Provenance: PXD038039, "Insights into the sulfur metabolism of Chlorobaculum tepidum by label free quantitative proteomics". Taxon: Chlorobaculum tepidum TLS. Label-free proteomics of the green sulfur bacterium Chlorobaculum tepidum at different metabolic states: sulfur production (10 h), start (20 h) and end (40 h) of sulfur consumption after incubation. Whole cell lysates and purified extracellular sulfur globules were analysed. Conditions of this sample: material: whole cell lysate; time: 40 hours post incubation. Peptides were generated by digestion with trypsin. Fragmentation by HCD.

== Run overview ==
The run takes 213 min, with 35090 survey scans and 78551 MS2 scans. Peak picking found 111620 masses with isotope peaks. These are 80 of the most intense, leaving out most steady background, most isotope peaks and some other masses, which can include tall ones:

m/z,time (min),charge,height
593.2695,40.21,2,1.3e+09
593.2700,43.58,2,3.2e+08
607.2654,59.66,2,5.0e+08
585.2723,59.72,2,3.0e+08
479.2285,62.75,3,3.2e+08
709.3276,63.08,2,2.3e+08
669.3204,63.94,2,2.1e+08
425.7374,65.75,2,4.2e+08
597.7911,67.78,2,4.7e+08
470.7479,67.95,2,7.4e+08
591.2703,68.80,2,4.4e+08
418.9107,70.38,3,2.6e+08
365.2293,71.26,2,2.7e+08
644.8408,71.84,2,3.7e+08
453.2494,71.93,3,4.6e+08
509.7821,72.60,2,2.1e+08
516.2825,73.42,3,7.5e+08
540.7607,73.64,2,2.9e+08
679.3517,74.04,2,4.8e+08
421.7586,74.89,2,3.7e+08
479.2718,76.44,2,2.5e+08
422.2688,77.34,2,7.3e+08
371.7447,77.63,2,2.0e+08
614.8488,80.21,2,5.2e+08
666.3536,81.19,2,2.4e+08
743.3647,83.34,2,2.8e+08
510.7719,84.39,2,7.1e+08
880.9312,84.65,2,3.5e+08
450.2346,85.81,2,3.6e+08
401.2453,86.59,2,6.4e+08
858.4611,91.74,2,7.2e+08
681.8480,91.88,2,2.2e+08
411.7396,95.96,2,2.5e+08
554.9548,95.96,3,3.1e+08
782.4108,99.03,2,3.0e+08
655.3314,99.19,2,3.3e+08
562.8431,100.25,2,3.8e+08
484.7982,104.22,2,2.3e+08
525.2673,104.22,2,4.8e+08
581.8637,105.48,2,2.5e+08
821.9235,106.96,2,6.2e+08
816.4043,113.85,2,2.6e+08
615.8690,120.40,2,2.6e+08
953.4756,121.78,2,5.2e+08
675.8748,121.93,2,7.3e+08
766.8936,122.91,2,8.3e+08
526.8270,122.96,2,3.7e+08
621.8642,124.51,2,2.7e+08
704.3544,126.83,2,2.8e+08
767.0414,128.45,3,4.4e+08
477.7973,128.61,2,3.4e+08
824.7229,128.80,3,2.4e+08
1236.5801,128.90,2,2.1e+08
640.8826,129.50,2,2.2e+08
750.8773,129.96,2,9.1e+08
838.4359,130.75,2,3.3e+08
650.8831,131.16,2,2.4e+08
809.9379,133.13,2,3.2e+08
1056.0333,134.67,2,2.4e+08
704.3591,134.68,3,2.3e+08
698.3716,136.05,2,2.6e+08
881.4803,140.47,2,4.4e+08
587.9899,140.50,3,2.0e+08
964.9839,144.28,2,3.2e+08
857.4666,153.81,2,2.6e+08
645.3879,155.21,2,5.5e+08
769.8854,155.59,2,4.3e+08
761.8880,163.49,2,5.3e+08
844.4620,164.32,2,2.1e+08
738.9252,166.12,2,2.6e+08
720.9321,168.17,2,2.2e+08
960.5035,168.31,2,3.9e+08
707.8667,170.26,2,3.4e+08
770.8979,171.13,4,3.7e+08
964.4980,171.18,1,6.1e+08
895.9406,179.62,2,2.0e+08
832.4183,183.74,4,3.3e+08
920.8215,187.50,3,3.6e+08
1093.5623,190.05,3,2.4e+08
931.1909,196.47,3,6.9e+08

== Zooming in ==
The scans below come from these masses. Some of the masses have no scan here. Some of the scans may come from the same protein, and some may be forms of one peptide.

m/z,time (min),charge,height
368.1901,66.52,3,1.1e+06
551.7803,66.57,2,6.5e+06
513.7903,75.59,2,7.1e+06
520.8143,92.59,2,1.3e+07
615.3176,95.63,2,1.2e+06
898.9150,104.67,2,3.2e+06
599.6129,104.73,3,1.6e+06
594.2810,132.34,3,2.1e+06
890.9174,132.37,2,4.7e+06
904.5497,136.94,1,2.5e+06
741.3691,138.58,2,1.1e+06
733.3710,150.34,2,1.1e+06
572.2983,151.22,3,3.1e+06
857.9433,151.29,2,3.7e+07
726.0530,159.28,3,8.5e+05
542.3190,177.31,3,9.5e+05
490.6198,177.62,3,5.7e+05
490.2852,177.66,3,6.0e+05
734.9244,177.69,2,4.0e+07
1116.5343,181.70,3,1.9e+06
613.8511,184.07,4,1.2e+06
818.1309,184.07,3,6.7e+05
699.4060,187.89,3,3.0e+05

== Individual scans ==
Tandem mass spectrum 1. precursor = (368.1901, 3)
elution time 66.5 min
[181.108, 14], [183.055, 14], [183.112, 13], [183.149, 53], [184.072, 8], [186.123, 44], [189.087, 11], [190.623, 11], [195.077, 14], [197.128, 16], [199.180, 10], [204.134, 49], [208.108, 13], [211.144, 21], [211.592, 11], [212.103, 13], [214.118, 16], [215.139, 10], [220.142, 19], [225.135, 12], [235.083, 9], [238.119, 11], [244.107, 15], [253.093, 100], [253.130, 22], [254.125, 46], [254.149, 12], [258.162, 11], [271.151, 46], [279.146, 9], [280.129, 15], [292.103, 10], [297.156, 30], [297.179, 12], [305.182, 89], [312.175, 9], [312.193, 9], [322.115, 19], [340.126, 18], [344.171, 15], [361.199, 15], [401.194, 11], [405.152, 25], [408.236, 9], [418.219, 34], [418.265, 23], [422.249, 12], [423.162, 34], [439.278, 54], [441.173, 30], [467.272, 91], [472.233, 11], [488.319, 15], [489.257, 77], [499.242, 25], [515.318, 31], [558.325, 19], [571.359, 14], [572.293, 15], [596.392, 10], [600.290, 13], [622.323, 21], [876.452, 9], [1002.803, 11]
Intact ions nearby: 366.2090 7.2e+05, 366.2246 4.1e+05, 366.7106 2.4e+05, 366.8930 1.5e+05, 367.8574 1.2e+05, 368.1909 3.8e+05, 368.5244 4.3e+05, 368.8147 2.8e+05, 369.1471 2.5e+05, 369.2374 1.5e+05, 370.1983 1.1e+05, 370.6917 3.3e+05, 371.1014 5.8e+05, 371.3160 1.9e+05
Candidate: HDSTFPITGK
Confidence: secure
Marked peaks: 253.093 b2, 305.182 y3, 204.134 y2, 186.123 y2-H2O, 423.162 b4-H2O, 515.318 y5, 441.173 b4, 418.265 y4, 322.115 b3-H2O, 340.126 b3, 258.162 y5^2, 235.083 b2-H2O, 312.193 internal-PIT

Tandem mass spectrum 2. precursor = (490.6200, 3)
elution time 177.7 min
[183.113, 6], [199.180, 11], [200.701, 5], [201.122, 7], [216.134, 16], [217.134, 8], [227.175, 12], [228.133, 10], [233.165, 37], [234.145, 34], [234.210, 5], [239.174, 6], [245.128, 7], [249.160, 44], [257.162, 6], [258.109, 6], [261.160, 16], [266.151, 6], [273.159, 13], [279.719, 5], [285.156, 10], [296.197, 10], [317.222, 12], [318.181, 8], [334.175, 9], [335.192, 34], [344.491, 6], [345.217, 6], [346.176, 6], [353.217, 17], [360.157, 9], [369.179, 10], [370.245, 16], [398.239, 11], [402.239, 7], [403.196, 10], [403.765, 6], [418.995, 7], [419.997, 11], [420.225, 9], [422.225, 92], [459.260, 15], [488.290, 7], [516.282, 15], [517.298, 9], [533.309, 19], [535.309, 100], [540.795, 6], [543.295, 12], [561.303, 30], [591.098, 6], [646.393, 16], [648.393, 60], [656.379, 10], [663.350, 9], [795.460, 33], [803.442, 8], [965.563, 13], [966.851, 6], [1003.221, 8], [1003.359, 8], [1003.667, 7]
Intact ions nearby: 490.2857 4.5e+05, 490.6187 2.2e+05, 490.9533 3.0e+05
Candidate: YLGGLGLFILSTSK at M+1
Confidence: secure
Marked peaks: 535.309 y5, 422.225 y4, 648.393 y6, 249.160 a2, 233.165 internal-LF-CO, 234.145 y2, 335.192 y3, 795.460 y7, 561.303 b6, 533.309 a6, 261.160 internal-LF, 216.134 y2-H2O, 965.563 y9, 227.175 internal-IL, 543.295 b6-H2O, 199.180 internal-IL-CO, 398.239 y12^3, 285.156 internal-GGLG, 656.379 b7-H2O, 228.133 internal-LGG, 334.175 b3, 517.298 y5-H2O, 318.181 internal-GLF, 803.442 b8-H2O, 201.122 internal-LS, 183.113 internal-LS-H2O

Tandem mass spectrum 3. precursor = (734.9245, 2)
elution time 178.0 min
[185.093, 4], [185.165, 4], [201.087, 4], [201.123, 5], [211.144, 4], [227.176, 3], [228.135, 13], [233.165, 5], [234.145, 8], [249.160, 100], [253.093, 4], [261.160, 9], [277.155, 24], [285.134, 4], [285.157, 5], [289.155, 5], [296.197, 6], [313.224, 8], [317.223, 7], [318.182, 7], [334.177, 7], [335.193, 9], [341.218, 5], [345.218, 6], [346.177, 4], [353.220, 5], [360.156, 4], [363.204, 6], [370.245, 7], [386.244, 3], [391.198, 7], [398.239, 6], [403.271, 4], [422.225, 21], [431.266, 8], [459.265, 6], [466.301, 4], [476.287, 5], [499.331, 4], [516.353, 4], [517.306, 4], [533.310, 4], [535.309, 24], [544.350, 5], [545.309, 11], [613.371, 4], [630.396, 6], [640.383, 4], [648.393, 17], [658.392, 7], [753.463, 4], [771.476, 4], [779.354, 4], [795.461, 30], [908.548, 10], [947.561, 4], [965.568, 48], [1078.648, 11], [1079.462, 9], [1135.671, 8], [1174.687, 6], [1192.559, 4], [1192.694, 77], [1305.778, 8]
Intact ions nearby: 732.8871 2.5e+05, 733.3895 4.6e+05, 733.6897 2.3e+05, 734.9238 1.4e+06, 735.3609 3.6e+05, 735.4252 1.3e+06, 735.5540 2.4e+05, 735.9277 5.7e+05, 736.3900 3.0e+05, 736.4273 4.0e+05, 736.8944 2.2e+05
Candidate: YLGGLGLFILSTSK
Confidence: secure
Marked peaks: 249.160 a2, 1192.694 y12, 965.568 y9, 795.461 y7, 277.155 b2, 535.309 y5, 422.225 y4, 648.393 y6, 228.135 internal-LGG, 1078.648 y10, 908.548 y8, 261.160 internal-LF, 335.193 y3, 1135.671 y11, 1305.778 y13, 234.145 y2, 431.266 internal-LGLF, 334.177 b3, 391.198 b4, 318.182 internal-GLF, 363.204 a4, 1174.687 y12-H2O, 201.123 internal-LS, 285.157 internal-GGLG, 233.165 internal-LF-CO, 341.218 internal-LGGL, 947.561 y9-H2O, 227.176 internal-IL

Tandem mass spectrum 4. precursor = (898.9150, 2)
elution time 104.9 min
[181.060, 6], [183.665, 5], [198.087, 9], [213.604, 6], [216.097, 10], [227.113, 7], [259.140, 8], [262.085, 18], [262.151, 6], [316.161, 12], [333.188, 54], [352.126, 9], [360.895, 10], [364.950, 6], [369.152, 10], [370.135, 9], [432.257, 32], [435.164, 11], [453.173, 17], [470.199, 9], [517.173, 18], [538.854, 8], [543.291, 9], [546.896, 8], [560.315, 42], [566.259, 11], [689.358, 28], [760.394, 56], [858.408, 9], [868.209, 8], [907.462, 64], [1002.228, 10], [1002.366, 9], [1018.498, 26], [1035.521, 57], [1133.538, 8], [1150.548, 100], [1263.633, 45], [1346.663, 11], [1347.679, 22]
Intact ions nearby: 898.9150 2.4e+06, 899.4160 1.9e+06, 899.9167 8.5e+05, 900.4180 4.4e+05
Candidate: GGGTNM[Oxidation]LDQFAEQVGTR
Confidence: secure
Marked peaks: 1150.548 y10, 907.462 y8, 1035.521 y9, 760.394 y7, 333.188 y3, 1263.633 y11, 560.315 y5, 432.257 y4, 689.358 y6, 1018.498 y9-NH3, 517.173 b6-NH3, 262.085 internal-NM[Oxidation], 316.161 y3-NH3, 1346.663 y12-CH4SO, 216.097 internal-TN, 369.152 b5-H2O, 543.291 y5-NH3, 370.135 b5-NH3, 198.087 internal-TN-H2O, 470.199 b6-CH4SO, 259.140 y2-NH3

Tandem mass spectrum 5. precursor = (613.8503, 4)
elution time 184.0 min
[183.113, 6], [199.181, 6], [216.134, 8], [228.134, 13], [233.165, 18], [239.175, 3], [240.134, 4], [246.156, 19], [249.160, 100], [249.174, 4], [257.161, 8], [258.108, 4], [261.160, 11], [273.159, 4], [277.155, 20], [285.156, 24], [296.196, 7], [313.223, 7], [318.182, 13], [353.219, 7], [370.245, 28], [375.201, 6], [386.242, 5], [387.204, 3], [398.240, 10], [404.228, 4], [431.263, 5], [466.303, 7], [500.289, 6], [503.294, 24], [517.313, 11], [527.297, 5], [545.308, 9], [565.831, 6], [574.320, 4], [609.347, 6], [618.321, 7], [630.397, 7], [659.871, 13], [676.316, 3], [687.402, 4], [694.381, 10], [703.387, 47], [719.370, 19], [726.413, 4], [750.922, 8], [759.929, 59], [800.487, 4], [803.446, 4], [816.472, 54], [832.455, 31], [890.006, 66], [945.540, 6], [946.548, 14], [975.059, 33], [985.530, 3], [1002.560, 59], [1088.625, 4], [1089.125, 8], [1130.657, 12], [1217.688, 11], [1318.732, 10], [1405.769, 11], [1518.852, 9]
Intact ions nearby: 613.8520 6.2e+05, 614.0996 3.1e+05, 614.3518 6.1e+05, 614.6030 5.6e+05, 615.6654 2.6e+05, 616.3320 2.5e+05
Compared with scan 3, the neutral mass is about 983.54 Da heavier. Recurring here: that scan's b2. Shifted by that mass: scan 3's y2 to 1217.688 (y11 here), y3 to 1318.732 (y12 here), y4 to 1405.769 (y13 here), y5 to 1518.852 (y14 here).
Candidate: YLGGLGLFILSTSKGILTDKEAR
Confidence: secure
Marked peaks: 249.160 a2, 890.006 y16^2, 1002.560 y9, 759.929 y14^2, 816.472 y15^2, 703.387 y13^2, 975.059 y18^2, 832.455 y7, 503.294 y4, 285.156 internal-GGLG, 277.155 b2, 719.370 y6, 246.156 y2, 233.165 internal-LF-CO, 946.548 y17^2, 659.871 y12^2, 318.182 internal-GLF, 228.134 internal-LGG, 1130.657 y10, 1405.769 y13, 261.160 internal-LF, 1217.688 y11, 694.381 y13-H2O^2, 1318.732 y12, 1518.852 y14, 750.922 y14-H2O^2, 216.134 internal-SK, 1089.125 y21^2+i, 618.321 y5, 609.347 y11^2, 375.201 y3, 945.540 y8, 565.831 y10^2, 431.263 internal-LGLF, 386.242 internal-SKGI, 1088.625 y21^2, 803.446 b8-H2O, 273.159 internal-SKG, 985.530 y9-NH3

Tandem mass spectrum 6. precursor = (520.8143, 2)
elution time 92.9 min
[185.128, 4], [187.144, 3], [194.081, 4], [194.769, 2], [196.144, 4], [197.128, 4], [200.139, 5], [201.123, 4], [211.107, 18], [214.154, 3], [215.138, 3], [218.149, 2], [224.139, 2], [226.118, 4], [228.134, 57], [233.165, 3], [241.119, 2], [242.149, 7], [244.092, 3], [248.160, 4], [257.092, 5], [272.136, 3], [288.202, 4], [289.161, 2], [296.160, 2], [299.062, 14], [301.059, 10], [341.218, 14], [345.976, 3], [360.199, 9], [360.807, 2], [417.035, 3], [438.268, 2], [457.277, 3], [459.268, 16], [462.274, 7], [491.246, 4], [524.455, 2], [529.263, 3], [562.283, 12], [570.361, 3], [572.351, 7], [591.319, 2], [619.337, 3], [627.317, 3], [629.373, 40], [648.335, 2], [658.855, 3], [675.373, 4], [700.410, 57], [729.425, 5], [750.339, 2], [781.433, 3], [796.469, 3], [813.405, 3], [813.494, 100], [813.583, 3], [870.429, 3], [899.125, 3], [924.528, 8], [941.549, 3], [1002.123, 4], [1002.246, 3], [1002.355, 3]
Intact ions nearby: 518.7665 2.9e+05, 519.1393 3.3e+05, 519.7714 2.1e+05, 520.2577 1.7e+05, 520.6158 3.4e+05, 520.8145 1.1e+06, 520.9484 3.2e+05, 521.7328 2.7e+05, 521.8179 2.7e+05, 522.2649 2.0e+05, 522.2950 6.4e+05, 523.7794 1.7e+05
Candidate: VQLAGIVANR
Confidence: secure
Marked peaks: 813.494 y8, 228.134 b2, 700.410 y7, 629.373 y6, 211.107 b2-NH3, 459.268 y4, 341.218 b3, 360.199 y3, 924.528 y9-NH3, 572.351 y5, 242.149 internal-QL, 200.139 a2, 185.128 internal-LA, 796.469 y8-NH3, 214.154 internal-QL-CO, 941.549 y9, 272.136 y2-NH3, 289.161 y2
Probable second peptide in the scan: NKLTIEADIANETK (3+, m/z 520.61): 248.160 y2, 457.277 b4, 491.246 y4, 562.283 y5, 570.361 b5

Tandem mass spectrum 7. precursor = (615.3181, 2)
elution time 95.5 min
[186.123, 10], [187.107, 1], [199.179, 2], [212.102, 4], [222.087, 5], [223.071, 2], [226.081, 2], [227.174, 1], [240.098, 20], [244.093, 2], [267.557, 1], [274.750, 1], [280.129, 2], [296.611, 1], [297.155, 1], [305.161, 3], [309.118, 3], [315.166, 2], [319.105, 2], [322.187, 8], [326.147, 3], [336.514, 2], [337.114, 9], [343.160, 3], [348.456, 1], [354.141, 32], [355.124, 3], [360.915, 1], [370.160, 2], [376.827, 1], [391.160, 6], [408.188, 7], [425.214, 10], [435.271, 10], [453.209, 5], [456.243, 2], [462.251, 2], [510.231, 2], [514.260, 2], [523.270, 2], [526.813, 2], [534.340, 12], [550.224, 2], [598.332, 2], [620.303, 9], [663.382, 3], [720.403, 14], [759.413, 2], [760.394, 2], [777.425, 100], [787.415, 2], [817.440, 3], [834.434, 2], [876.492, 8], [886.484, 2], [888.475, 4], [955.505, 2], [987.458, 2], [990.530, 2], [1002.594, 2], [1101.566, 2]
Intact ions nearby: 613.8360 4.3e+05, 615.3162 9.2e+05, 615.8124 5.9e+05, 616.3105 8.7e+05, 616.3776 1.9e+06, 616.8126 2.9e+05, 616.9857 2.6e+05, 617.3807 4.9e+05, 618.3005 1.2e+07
Candidate: [Glu->pyro-Glu]-EQNVGGEVLFR
Confidence: favoured
Marked peaks: 777.425 y7, 354.141 b3, 240.098 b2, 720.403 y6, 534.340 y4, 425.214 a4, 435.271 y3, 337.114 b3-NH3, 322.187 y2, 876.492 y8, 453.209 b4, 222.087 b2-H2O, 212.102 a2, 305.161 y2-NH3, 663.382 y5, 326.147 a3, 343.160 internal-VGGE, 759.413 y7-H2O, 1101.566 y10-NH3, 244.093 internal-GGE, 226.081 internal-GGE-H2O, 990.530 y9, 760.394 y7-NH3, 510.231 b5, 550.224 b6-NH3, 223.071 b2-NH3

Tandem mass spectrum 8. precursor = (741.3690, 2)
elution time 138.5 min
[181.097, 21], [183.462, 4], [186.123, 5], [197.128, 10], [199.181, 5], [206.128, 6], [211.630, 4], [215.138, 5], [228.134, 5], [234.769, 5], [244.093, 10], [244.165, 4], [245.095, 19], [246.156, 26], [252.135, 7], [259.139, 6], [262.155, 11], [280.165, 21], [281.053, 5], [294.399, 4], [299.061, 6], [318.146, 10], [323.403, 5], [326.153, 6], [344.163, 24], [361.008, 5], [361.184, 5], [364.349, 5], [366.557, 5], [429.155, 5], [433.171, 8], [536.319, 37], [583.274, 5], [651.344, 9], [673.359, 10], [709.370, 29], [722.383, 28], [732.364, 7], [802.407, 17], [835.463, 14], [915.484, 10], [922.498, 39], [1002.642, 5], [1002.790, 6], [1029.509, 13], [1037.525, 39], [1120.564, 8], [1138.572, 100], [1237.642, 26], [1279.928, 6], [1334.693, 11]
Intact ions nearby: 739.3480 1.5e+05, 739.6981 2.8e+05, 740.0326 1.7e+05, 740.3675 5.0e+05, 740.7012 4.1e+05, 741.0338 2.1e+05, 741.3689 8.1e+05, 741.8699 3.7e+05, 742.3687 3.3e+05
Candidate: M[Oxidation]PVTDSIADFITR
Confidence: secure
Marked peaks: 1138.572 y10, 1037.525 y9, 922.498 y8, 536.319 y4, 709.370 prec-CH4SO^2, 722.383 y6, 1237.642 y11, 344.163 b3, 280.165 b3-CH4SO, 181.097 b2-CH4SO, 245.095 b2, 835.463 y7, 1334.693 y12, 197.128 internal-PV, 651.344 y5, 1120.564 y10-H2O, 732.364 prec-H2O^2, 259.139 y2-NH3, 326.153 b3-H2O, 583.274 b6-CH4SO, 215.138 internal-IT
Probable second peptide in the scan: NAFRPQTVDQM[Oxidation]IEALQDAR (3+, m/z 740.37): 246.156 y2, 361.184 y3, 673.359 y6, 802.407 y7, 915.484 y8, 1029.509 b9

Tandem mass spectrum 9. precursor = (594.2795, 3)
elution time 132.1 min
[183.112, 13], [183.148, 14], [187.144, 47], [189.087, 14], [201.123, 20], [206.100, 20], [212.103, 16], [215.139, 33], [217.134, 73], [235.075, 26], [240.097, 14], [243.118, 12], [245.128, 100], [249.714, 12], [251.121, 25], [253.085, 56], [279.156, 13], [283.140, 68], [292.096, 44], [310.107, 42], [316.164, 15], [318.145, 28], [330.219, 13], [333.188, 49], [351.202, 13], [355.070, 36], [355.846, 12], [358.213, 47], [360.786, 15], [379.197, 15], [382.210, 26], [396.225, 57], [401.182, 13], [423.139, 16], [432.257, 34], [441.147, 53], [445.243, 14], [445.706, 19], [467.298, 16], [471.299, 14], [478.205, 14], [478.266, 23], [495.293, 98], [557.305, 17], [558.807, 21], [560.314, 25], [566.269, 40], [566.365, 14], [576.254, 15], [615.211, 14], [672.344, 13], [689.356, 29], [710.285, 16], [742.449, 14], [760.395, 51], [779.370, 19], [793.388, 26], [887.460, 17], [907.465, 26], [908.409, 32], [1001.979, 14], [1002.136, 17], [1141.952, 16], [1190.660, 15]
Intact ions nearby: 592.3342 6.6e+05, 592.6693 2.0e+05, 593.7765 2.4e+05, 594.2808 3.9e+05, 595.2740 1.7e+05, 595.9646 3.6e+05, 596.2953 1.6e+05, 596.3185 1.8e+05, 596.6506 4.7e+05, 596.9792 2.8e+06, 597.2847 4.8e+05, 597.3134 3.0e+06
Against scan 4, the neutral mass is about 16.00 Da lighter. Shared peaks include that scan's y3, y4, y5, y6, y7 and y8.
Candidate: GGGTNMLDQFAEQVGTR
Confidence: probable
Marked peaks: 760.395 y7, 333.188 y3, 432.257 y4, 689.356 y6, 907.465 y8, 560.314 y5, 316.164 y3-NH3

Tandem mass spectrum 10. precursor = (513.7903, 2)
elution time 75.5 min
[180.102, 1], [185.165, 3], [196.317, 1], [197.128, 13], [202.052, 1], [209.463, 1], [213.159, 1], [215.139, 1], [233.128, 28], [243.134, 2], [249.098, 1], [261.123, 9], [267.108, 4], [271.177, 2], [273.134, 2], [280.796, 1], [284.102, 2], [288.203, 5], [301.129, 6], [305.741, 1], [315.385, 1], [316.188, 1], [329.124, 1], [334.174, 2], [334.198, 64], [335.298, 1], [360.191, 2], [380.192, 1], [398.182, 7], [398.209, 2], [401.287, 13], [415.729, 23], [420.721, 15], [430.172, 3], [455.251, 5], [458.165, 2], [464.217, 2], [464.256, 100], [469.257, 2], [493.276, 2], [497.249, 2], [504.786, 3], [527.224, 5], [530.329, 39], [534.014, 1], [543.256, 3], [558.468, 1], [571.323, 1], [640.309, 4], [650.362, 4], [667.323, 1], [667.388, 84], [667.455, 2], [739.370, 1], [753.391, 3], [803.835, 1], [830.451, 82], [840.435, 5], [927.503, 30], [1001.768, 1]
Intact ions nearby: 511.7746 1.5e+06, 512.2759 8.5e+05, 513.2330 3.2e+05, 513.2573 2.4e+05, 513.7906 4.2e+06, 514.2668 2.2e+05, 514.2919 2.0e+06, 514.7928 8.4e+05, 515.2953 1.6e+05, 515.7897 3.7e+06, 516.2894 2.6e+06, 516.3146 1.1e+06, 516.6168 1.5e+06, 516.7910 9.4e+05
Candidate: VPYHELIR
Confidence: secure
Marked peaks: 464.256 y7^2, 667.388 y5, 830.451 y6, 334.198 y5^2, 530.329 y4, 927.503 y7, 233.128 internal-PY-CO, 415.729 y6^2, 197.128 b2, 401.287 y3, 261.123 internal-PY, 398.182 internal-PYH, 301.129 internal-YH, 455.251 y7-H2O^2, 288.203 y2, 527.224 internal-PYHE, 640.309 internal-PYHEL, 650.362 y5-NH3, 267.108 internal-HE, 430.172 internal-YHE, 504.786 prec-H2O^2, 753.391 internal-PYHELI, 543.256 internal-YHEL, 469.257 a4, 493.276 internal-HELI, 271.177 y2-NH3, 273.134 internal-YH-CO, 497.249 b4, 360.191 b3, 243.134 internal-EL, 215.139 internal-EL-CO, 739.370 b6, 249.098 internal-HE-H2O, 380.192 internal-HEL

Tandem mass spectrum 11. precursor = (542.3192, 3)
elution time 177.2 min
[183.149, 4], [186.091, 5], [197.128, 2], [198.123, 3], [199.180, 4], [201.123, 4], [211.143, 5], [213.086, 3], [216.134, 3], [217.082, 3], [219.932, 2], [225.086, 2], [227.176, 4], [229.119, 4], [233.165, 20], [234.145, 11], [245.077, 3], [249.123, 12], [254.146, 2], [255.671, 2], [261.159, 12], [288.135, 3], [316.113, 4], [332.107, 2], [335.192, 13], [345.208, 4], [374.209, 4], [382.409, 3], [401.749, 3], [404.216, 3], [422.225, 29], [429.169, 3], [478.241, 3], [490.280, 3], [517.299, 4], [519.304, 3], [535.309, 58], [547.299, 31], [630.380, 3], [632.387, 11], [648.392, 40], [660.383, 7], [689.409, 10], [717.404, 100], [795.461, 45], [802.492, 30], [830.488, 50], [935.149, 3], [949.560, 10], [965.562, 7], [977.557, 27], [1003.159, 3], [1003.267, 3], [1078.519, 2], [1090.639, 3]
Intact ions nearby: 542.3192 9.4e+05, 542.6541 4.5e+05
Against scan 3, this peptide measures about 156.10 Da heavier. Recurring here: that scan's y2, y3, y4, y5, y6, y7 and y9. Moved by the same mass: scan 3's b3 to 490.280 (b4 here), b4 to 547.299 (b5 here).
Candidate: RYLGGLGLFILSTSK
Confidence: secure
Marked peaks: 717.404 b7, 535.309 y5, 830.488 b8, 795.461 y7, 648.392 y6, 547.299 b5, 802.492 a8, 422.225 y4, 977.557 b9, 233.165 internal-LF-CO, 335.192 y3, 261.159 internal-LF, 234.145 y2, 632.387 a6, 689.409 a7, 949.560 a9, 660.383 b6, 965.562 y9, 517.299 y5-H2O, 199.180 internal-IL-CO, 227.176 internal-IL, 201.123 internal-LS, 216.134 y2-H2O, 630.380 y6-H2O, 519.304 a5, 404.216 y4-H2O, 490.280 b4, 1090.639 b10

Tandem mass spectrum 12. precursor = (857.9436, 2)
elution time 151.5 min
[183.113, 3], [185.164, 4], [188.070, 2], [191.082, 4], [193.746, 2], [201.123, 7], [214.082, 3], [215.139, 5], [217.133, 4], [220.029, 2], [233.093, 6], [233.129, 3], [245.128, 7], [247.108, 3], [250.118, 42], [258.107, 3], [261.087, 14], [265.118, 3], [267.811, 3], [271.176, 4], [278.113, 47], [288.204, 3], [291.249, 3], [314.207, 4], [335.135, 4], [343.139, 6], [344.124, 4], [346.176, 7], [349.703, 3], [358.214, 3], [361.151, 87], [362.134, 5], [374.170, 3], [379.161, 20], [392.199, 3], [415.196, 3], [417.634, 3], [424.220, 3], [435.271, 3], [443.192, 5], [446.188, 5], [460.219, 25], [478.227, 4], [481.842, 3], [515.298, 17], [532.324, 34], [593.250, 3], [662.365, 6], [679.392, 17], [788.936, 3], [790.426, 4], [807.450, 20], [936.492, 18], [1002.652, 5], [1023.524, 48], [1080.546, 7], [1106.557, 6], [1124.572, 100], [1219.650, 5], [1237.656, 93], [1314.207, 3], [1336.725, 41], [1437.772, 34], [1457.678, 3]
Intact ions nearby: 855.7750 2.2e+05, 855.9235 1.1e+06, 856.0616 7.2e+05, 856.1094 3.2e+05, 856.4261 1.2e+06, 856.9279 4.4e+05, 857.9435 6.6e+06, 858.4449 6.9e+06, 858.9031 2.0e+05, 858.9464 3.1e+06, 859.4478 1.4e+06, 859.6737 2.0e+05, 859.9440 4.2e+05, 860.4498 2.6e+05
Candidate: NYTVITSEQFPFIR
Confidence: secure
Marked peaks: 1124.572 y9, 1237.656 y10, 361.151 b3-H2O, 1023.524 y8, 278.113 b2, 250.118 a2, 1336.725 y11, 532.324 y4, 1437.772 y12, 460.219 b4-H2O, 807.450 y6, 379.161 b3, 936.492 y7, 515.298 y4-NH3, 679.392 y5, 261.087 b2-NH3, 201.123 internal-TV, 245.128 internal-FP, 662.365 y5-NH3, 1106.557 y9-H2O, 1219.650 y10-H2O, 215.139 internal-IT, 362.134 b3-NH3, 446.188 internal-TSEQ, 790.426 y6-NH3, 271.176 y2-NH3, 478.227 b4, 217.133 internal-FP-CO, 314.207 internal-TVI, 392.199 internal-FPF, 435.271 y3, 288.204 y2, 265.118 internal-YT, 183.113 internal-TV-H2O, 258.107 internal-EQ, 247.108 internal-YT-H2O, 358.214 internal-PFI

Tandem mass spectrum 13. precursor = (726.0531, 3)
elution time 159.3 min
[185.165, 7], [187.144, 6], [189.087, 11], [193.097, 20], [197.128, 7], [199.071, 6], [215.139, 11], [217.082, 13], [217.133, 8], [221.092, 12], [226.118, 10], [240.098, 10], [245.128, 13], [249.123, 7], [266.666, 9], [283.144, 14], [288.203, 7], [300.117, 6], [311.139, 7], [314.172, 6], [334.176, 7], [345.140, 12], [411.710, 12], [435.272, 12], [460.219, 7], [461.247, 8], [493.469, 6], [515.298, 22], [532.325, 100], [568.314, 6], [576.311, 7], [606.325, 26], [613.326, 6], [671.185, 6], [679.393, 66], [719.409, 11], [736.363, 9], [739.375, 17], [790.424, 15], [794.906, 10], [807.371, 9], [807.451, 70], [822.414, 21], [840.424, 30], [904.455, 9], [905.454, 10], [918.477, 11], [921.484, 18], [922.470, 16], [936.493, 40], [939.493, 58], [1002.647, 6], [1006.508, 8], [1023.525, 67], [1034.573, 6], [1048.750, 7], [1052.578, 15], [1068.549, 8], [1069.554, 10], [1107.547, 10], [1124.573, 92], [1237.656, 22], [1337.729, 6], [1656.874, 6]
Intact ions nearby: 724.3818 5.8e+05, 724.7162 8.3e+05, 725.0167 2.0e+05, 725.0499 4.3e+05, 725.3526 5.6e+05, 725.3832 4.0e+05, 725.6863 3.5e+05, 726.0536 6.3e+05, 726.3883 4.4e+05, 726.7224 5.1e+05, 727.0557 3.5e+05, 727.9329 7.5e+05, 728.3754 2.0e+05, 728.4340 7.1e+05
Against scan 12, this peptide measures about 461.26 Da heavier. The peaks in common include that scan's y3, y4, y5, y6, y7, y8, y9 and y10. Moved by the same mass: that scan's b2 to 739.375 (b6 here), b3 to 840.424 (b7 here), b4 to 939.493 (b8 here).
Candidate: GYIKNYTVITSEQFPFIR
Confidence: secure
Marked peaks: 532.325 y4, 1124.573 y9, 807.451 y6, 1023.525 y8, 679.393 y5, 939.493 b8, 936.493 y7, 840.424 b7, 1237.656 y10, 515.298 y4-NH3, 822.414 b7-H2O, 193.097 a2, 921.484 b8-H2O, 739.375 b6, 922.470 b8-NH3, 790.424 y6-NH3, 1052.578 b9, 245.128 internal-FP, 217.082 internal-SE, 345.140 internal-SEQ, 411.710 b7-H2O^2, 221.092 b2, 435.272 y3, 918.477 y7-H2O, 189.087 internal-TS, 215.139 internal-IT, 1107.547 y9-NH3, 266.666 y4^2, 217.133 internal-FP-CO, 461.247 b8-H2O^2, 1006.508 y8-NH3, 197.128 internal-IT-H2O, 288.203 y2, 576.311 b5, 334.176 b3, 1034.573 b9-H2O, 199.071 internal-SE-H2O, 187.144 internal-IT-CO, 568.314 b10-H2O^2

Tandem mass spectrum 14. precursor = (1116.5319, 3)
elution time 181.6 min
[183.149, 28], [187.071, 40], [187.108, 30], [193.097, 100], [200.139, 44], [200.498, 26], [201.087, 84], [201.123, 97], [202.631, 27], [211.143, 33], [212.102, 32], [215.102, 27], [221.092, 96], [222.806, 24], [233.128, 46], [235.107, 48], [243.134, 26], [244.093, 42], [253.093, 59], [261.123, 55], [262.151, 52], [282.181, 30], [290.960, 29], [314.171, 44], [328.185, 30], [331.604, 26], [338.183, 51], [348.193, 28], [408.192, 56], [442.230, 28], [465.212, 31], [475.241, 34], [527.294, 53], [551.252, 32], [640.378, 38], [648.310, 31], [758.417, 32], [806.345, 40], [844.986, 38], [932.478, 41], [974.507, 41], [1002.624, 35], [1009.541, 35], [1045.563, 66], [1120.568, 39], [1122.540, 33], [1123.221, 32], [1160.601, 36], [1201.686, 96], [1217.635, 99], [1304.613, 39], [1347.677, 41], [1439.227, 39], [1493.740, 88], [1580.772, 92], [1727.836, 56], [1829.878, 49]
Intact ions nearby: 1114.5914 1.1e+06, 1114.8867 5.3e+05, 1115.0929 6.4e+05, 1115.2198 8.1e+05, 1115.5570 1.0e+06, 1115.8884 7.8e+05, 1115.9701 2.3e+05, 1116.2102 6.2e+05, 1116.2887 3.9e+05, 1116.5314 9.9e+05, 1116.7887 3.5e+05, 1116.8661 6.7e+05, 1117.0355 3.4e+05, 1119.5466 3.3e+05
Candidate: no reliable match

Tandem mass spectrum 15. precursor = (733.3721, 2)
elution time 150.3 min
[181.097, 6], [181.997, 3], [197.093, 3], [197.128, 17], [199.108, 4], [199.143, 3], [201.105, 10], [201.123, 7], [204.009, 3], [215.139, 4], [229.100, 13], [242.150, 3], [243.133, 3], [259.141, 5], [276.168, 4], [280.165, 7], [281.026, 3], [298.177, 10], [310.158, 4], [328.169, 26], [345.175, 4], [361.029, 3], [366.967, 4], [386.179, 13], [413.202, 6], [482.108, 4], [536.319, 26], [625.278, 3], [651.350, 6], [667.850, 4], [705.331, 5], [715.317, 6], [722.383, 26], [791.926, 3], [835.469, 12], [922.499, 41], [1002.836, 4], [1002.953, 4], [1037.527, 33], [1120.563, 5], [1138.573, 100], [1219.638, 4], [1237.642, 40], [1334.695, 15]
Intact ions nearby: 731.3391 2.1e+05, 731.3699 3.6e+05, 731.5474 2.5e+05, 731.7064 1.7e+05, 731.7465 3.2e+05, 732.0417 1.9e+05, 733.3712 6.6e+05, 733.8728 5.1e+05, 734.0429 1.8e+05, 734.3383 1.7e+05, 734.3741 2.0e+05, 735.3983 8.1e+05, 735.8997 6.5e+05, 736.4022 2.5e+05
Relative to scan 8, the neutral mass is about 15.99 Da lighter. Recurring here: that scan's y5, y6, y7, y8, y9, y10, y11 and y12. Moved by the same mass: scan 8's b2 to 229.100, b3 to 328.169.
Candidate: MPVTDSIADFITR
Confidence: secure
Marked peaks: 1138.573 y10, 922.499 y8, 1237.642 y11, 1037.527 y9, 722.383 y6, 536.319 y4, 328.169 b3, 197.128 internal-PV, 1334.695 y12, 229.100 b2, 835.469 y7, 201.105 a2, 298.177 internal-PVT, 280.165 internal-PVT-H2O, 201.123 internal-VT, 413.202 internal-PVTD, 651.350 y5, 259.141 y2-NH3, 1120.563 y10-H2O, 276.168 y2, 667.850 y12^2, 1219.638 y11-H2O, 215.139 internal-IT, 310.158 b3-H2O

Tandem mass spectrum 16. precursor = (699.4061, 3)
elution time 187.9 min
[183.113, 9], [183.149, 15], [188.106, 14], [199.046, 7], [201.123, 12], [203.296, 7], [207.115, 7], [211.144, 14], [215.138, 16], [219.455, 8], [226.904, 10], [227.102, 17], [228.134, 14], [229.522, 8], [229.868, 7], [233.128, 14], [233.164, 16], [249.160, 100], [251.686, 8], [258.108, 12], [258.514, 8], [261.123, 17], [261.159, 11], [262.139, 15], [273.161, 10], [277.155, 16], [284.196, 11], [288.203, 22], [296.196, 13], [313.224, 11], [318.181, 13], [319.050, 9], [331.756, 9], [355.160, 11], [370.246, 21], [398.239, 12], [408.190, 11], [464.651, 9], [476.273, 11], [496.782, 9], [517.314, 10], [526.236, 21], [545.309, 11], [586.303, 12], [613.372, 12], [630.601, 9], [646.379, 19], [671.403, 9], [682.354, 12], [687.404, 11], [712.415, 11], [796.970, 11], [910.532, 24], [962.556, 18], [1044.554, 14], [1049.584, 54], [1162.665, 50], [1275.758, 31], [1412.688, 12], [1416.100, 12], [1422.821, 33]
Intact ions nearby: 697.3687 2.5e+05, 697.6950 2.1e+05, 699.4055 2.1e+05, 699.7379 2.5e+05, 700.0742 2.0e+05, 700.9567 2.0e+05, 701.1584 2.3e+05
Against scan 5, the neutral mass is about 356.18 Da lighter. Recurring here: scan 5's b2. Shifted by that mass: that scan's y5 to 262.139 (y2 here), y7 to 476.273 (y4 here), y9 to 646.379 (y6 here), y12 to 962.556 (y9 here), y13 to 1049.584 (y10 here).
Candidate: YLGGLGLFILSTSKGILTDK
Confidence: secure
Marked peaks: 249.160 a2, 1049.584 y10, 1162.665 y11, 1422.821 y13, 1275.758 y12, 910.532 y18^2, 646.379 y6, 962.556 y9, 277.155 b2, 262.139 y2, 228.134 internal-LGG, 318.181 internal-GLF, 284.196 internal-LGL, 796.970 y15^2, 476.273 y4

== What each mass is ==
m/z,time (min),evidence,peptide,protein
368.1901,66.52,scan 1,HDSTFPITGK,bchL
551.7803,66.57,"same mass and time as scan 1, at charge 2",HDSTFPITGK,bchL
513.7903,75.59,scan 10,VPYHELIR,bchL
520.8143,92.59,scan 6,VQLAGIVANR,bchL
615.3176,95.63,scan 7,[Glu->pyro-Glu]-EQNVGGEVLFR (uncertain),"rpsH, if the peptide is right"
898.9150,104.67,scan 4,GGGTNM[Oxidation]LDQFAEQVGTR,bchL
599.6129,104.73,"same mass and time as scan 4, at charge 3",GGGTNM[Oxidation]LDQFAEQVGTR,bchL
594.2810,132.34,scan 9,GGGTNMLDQFAEQVGTR,bchL
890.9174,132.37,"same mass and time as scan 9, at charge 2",GGGTNMLDQFAEQVGTR,bchL
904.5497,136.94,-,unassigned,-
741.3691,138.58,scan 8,M[Oxidation]PVTDSIADFITR,rpsH
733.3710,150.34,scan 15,MPVTDSIADFITR,rpsH
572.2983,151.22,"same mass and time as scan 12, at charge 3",NYTVITSEQFPFIR,rpsH
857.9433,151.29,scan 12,NYTVITSEQFPFIR,rpsH
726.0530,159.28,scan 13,GYIKNYTVITSEQFPFIR,rpsH
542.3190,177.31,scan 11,RYLGGLGLFILSTSK,rpsH
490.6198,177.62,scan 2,YLGGLGLFILSTSK at M+1,rpsH
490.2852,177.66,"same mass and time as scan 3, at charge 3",YLGGLGLFILSTSK,rpsH
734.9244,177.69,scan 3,YLGGLGLFILSTSK,rpsH
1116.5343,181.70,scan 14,unassigned,-
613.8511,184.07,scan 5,YLGGLGLFILSTSKGILTDKEAR,rpsH
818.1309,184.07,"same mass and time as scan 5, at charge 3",YLGGLGLFILSTSKGILTDKEAR,rpsH
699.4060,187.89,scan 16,YLGGLGLFILSTSKGILTDK,rpsH

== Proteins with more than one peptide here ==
- Scans 1, 4, 6, 9 and 10: 4 peptides of Light-independent protochlorophyllide reductase iron-sulfur ATP-binding protein (bchL, Q9F714). These scans cover residues 42-51, 174-183, 189-205 and 210-217 of its 276 residues.
- Scans 2, 3, 5, 8, 11, 12, 13, 15 and 16: 7 peptides of Small ribosomal subunit protein uS8 (rpsH, P59031). These scans cover residues 1-13, 44-61 and 95-118 of its 131 residues. Scan 7 may belong here too.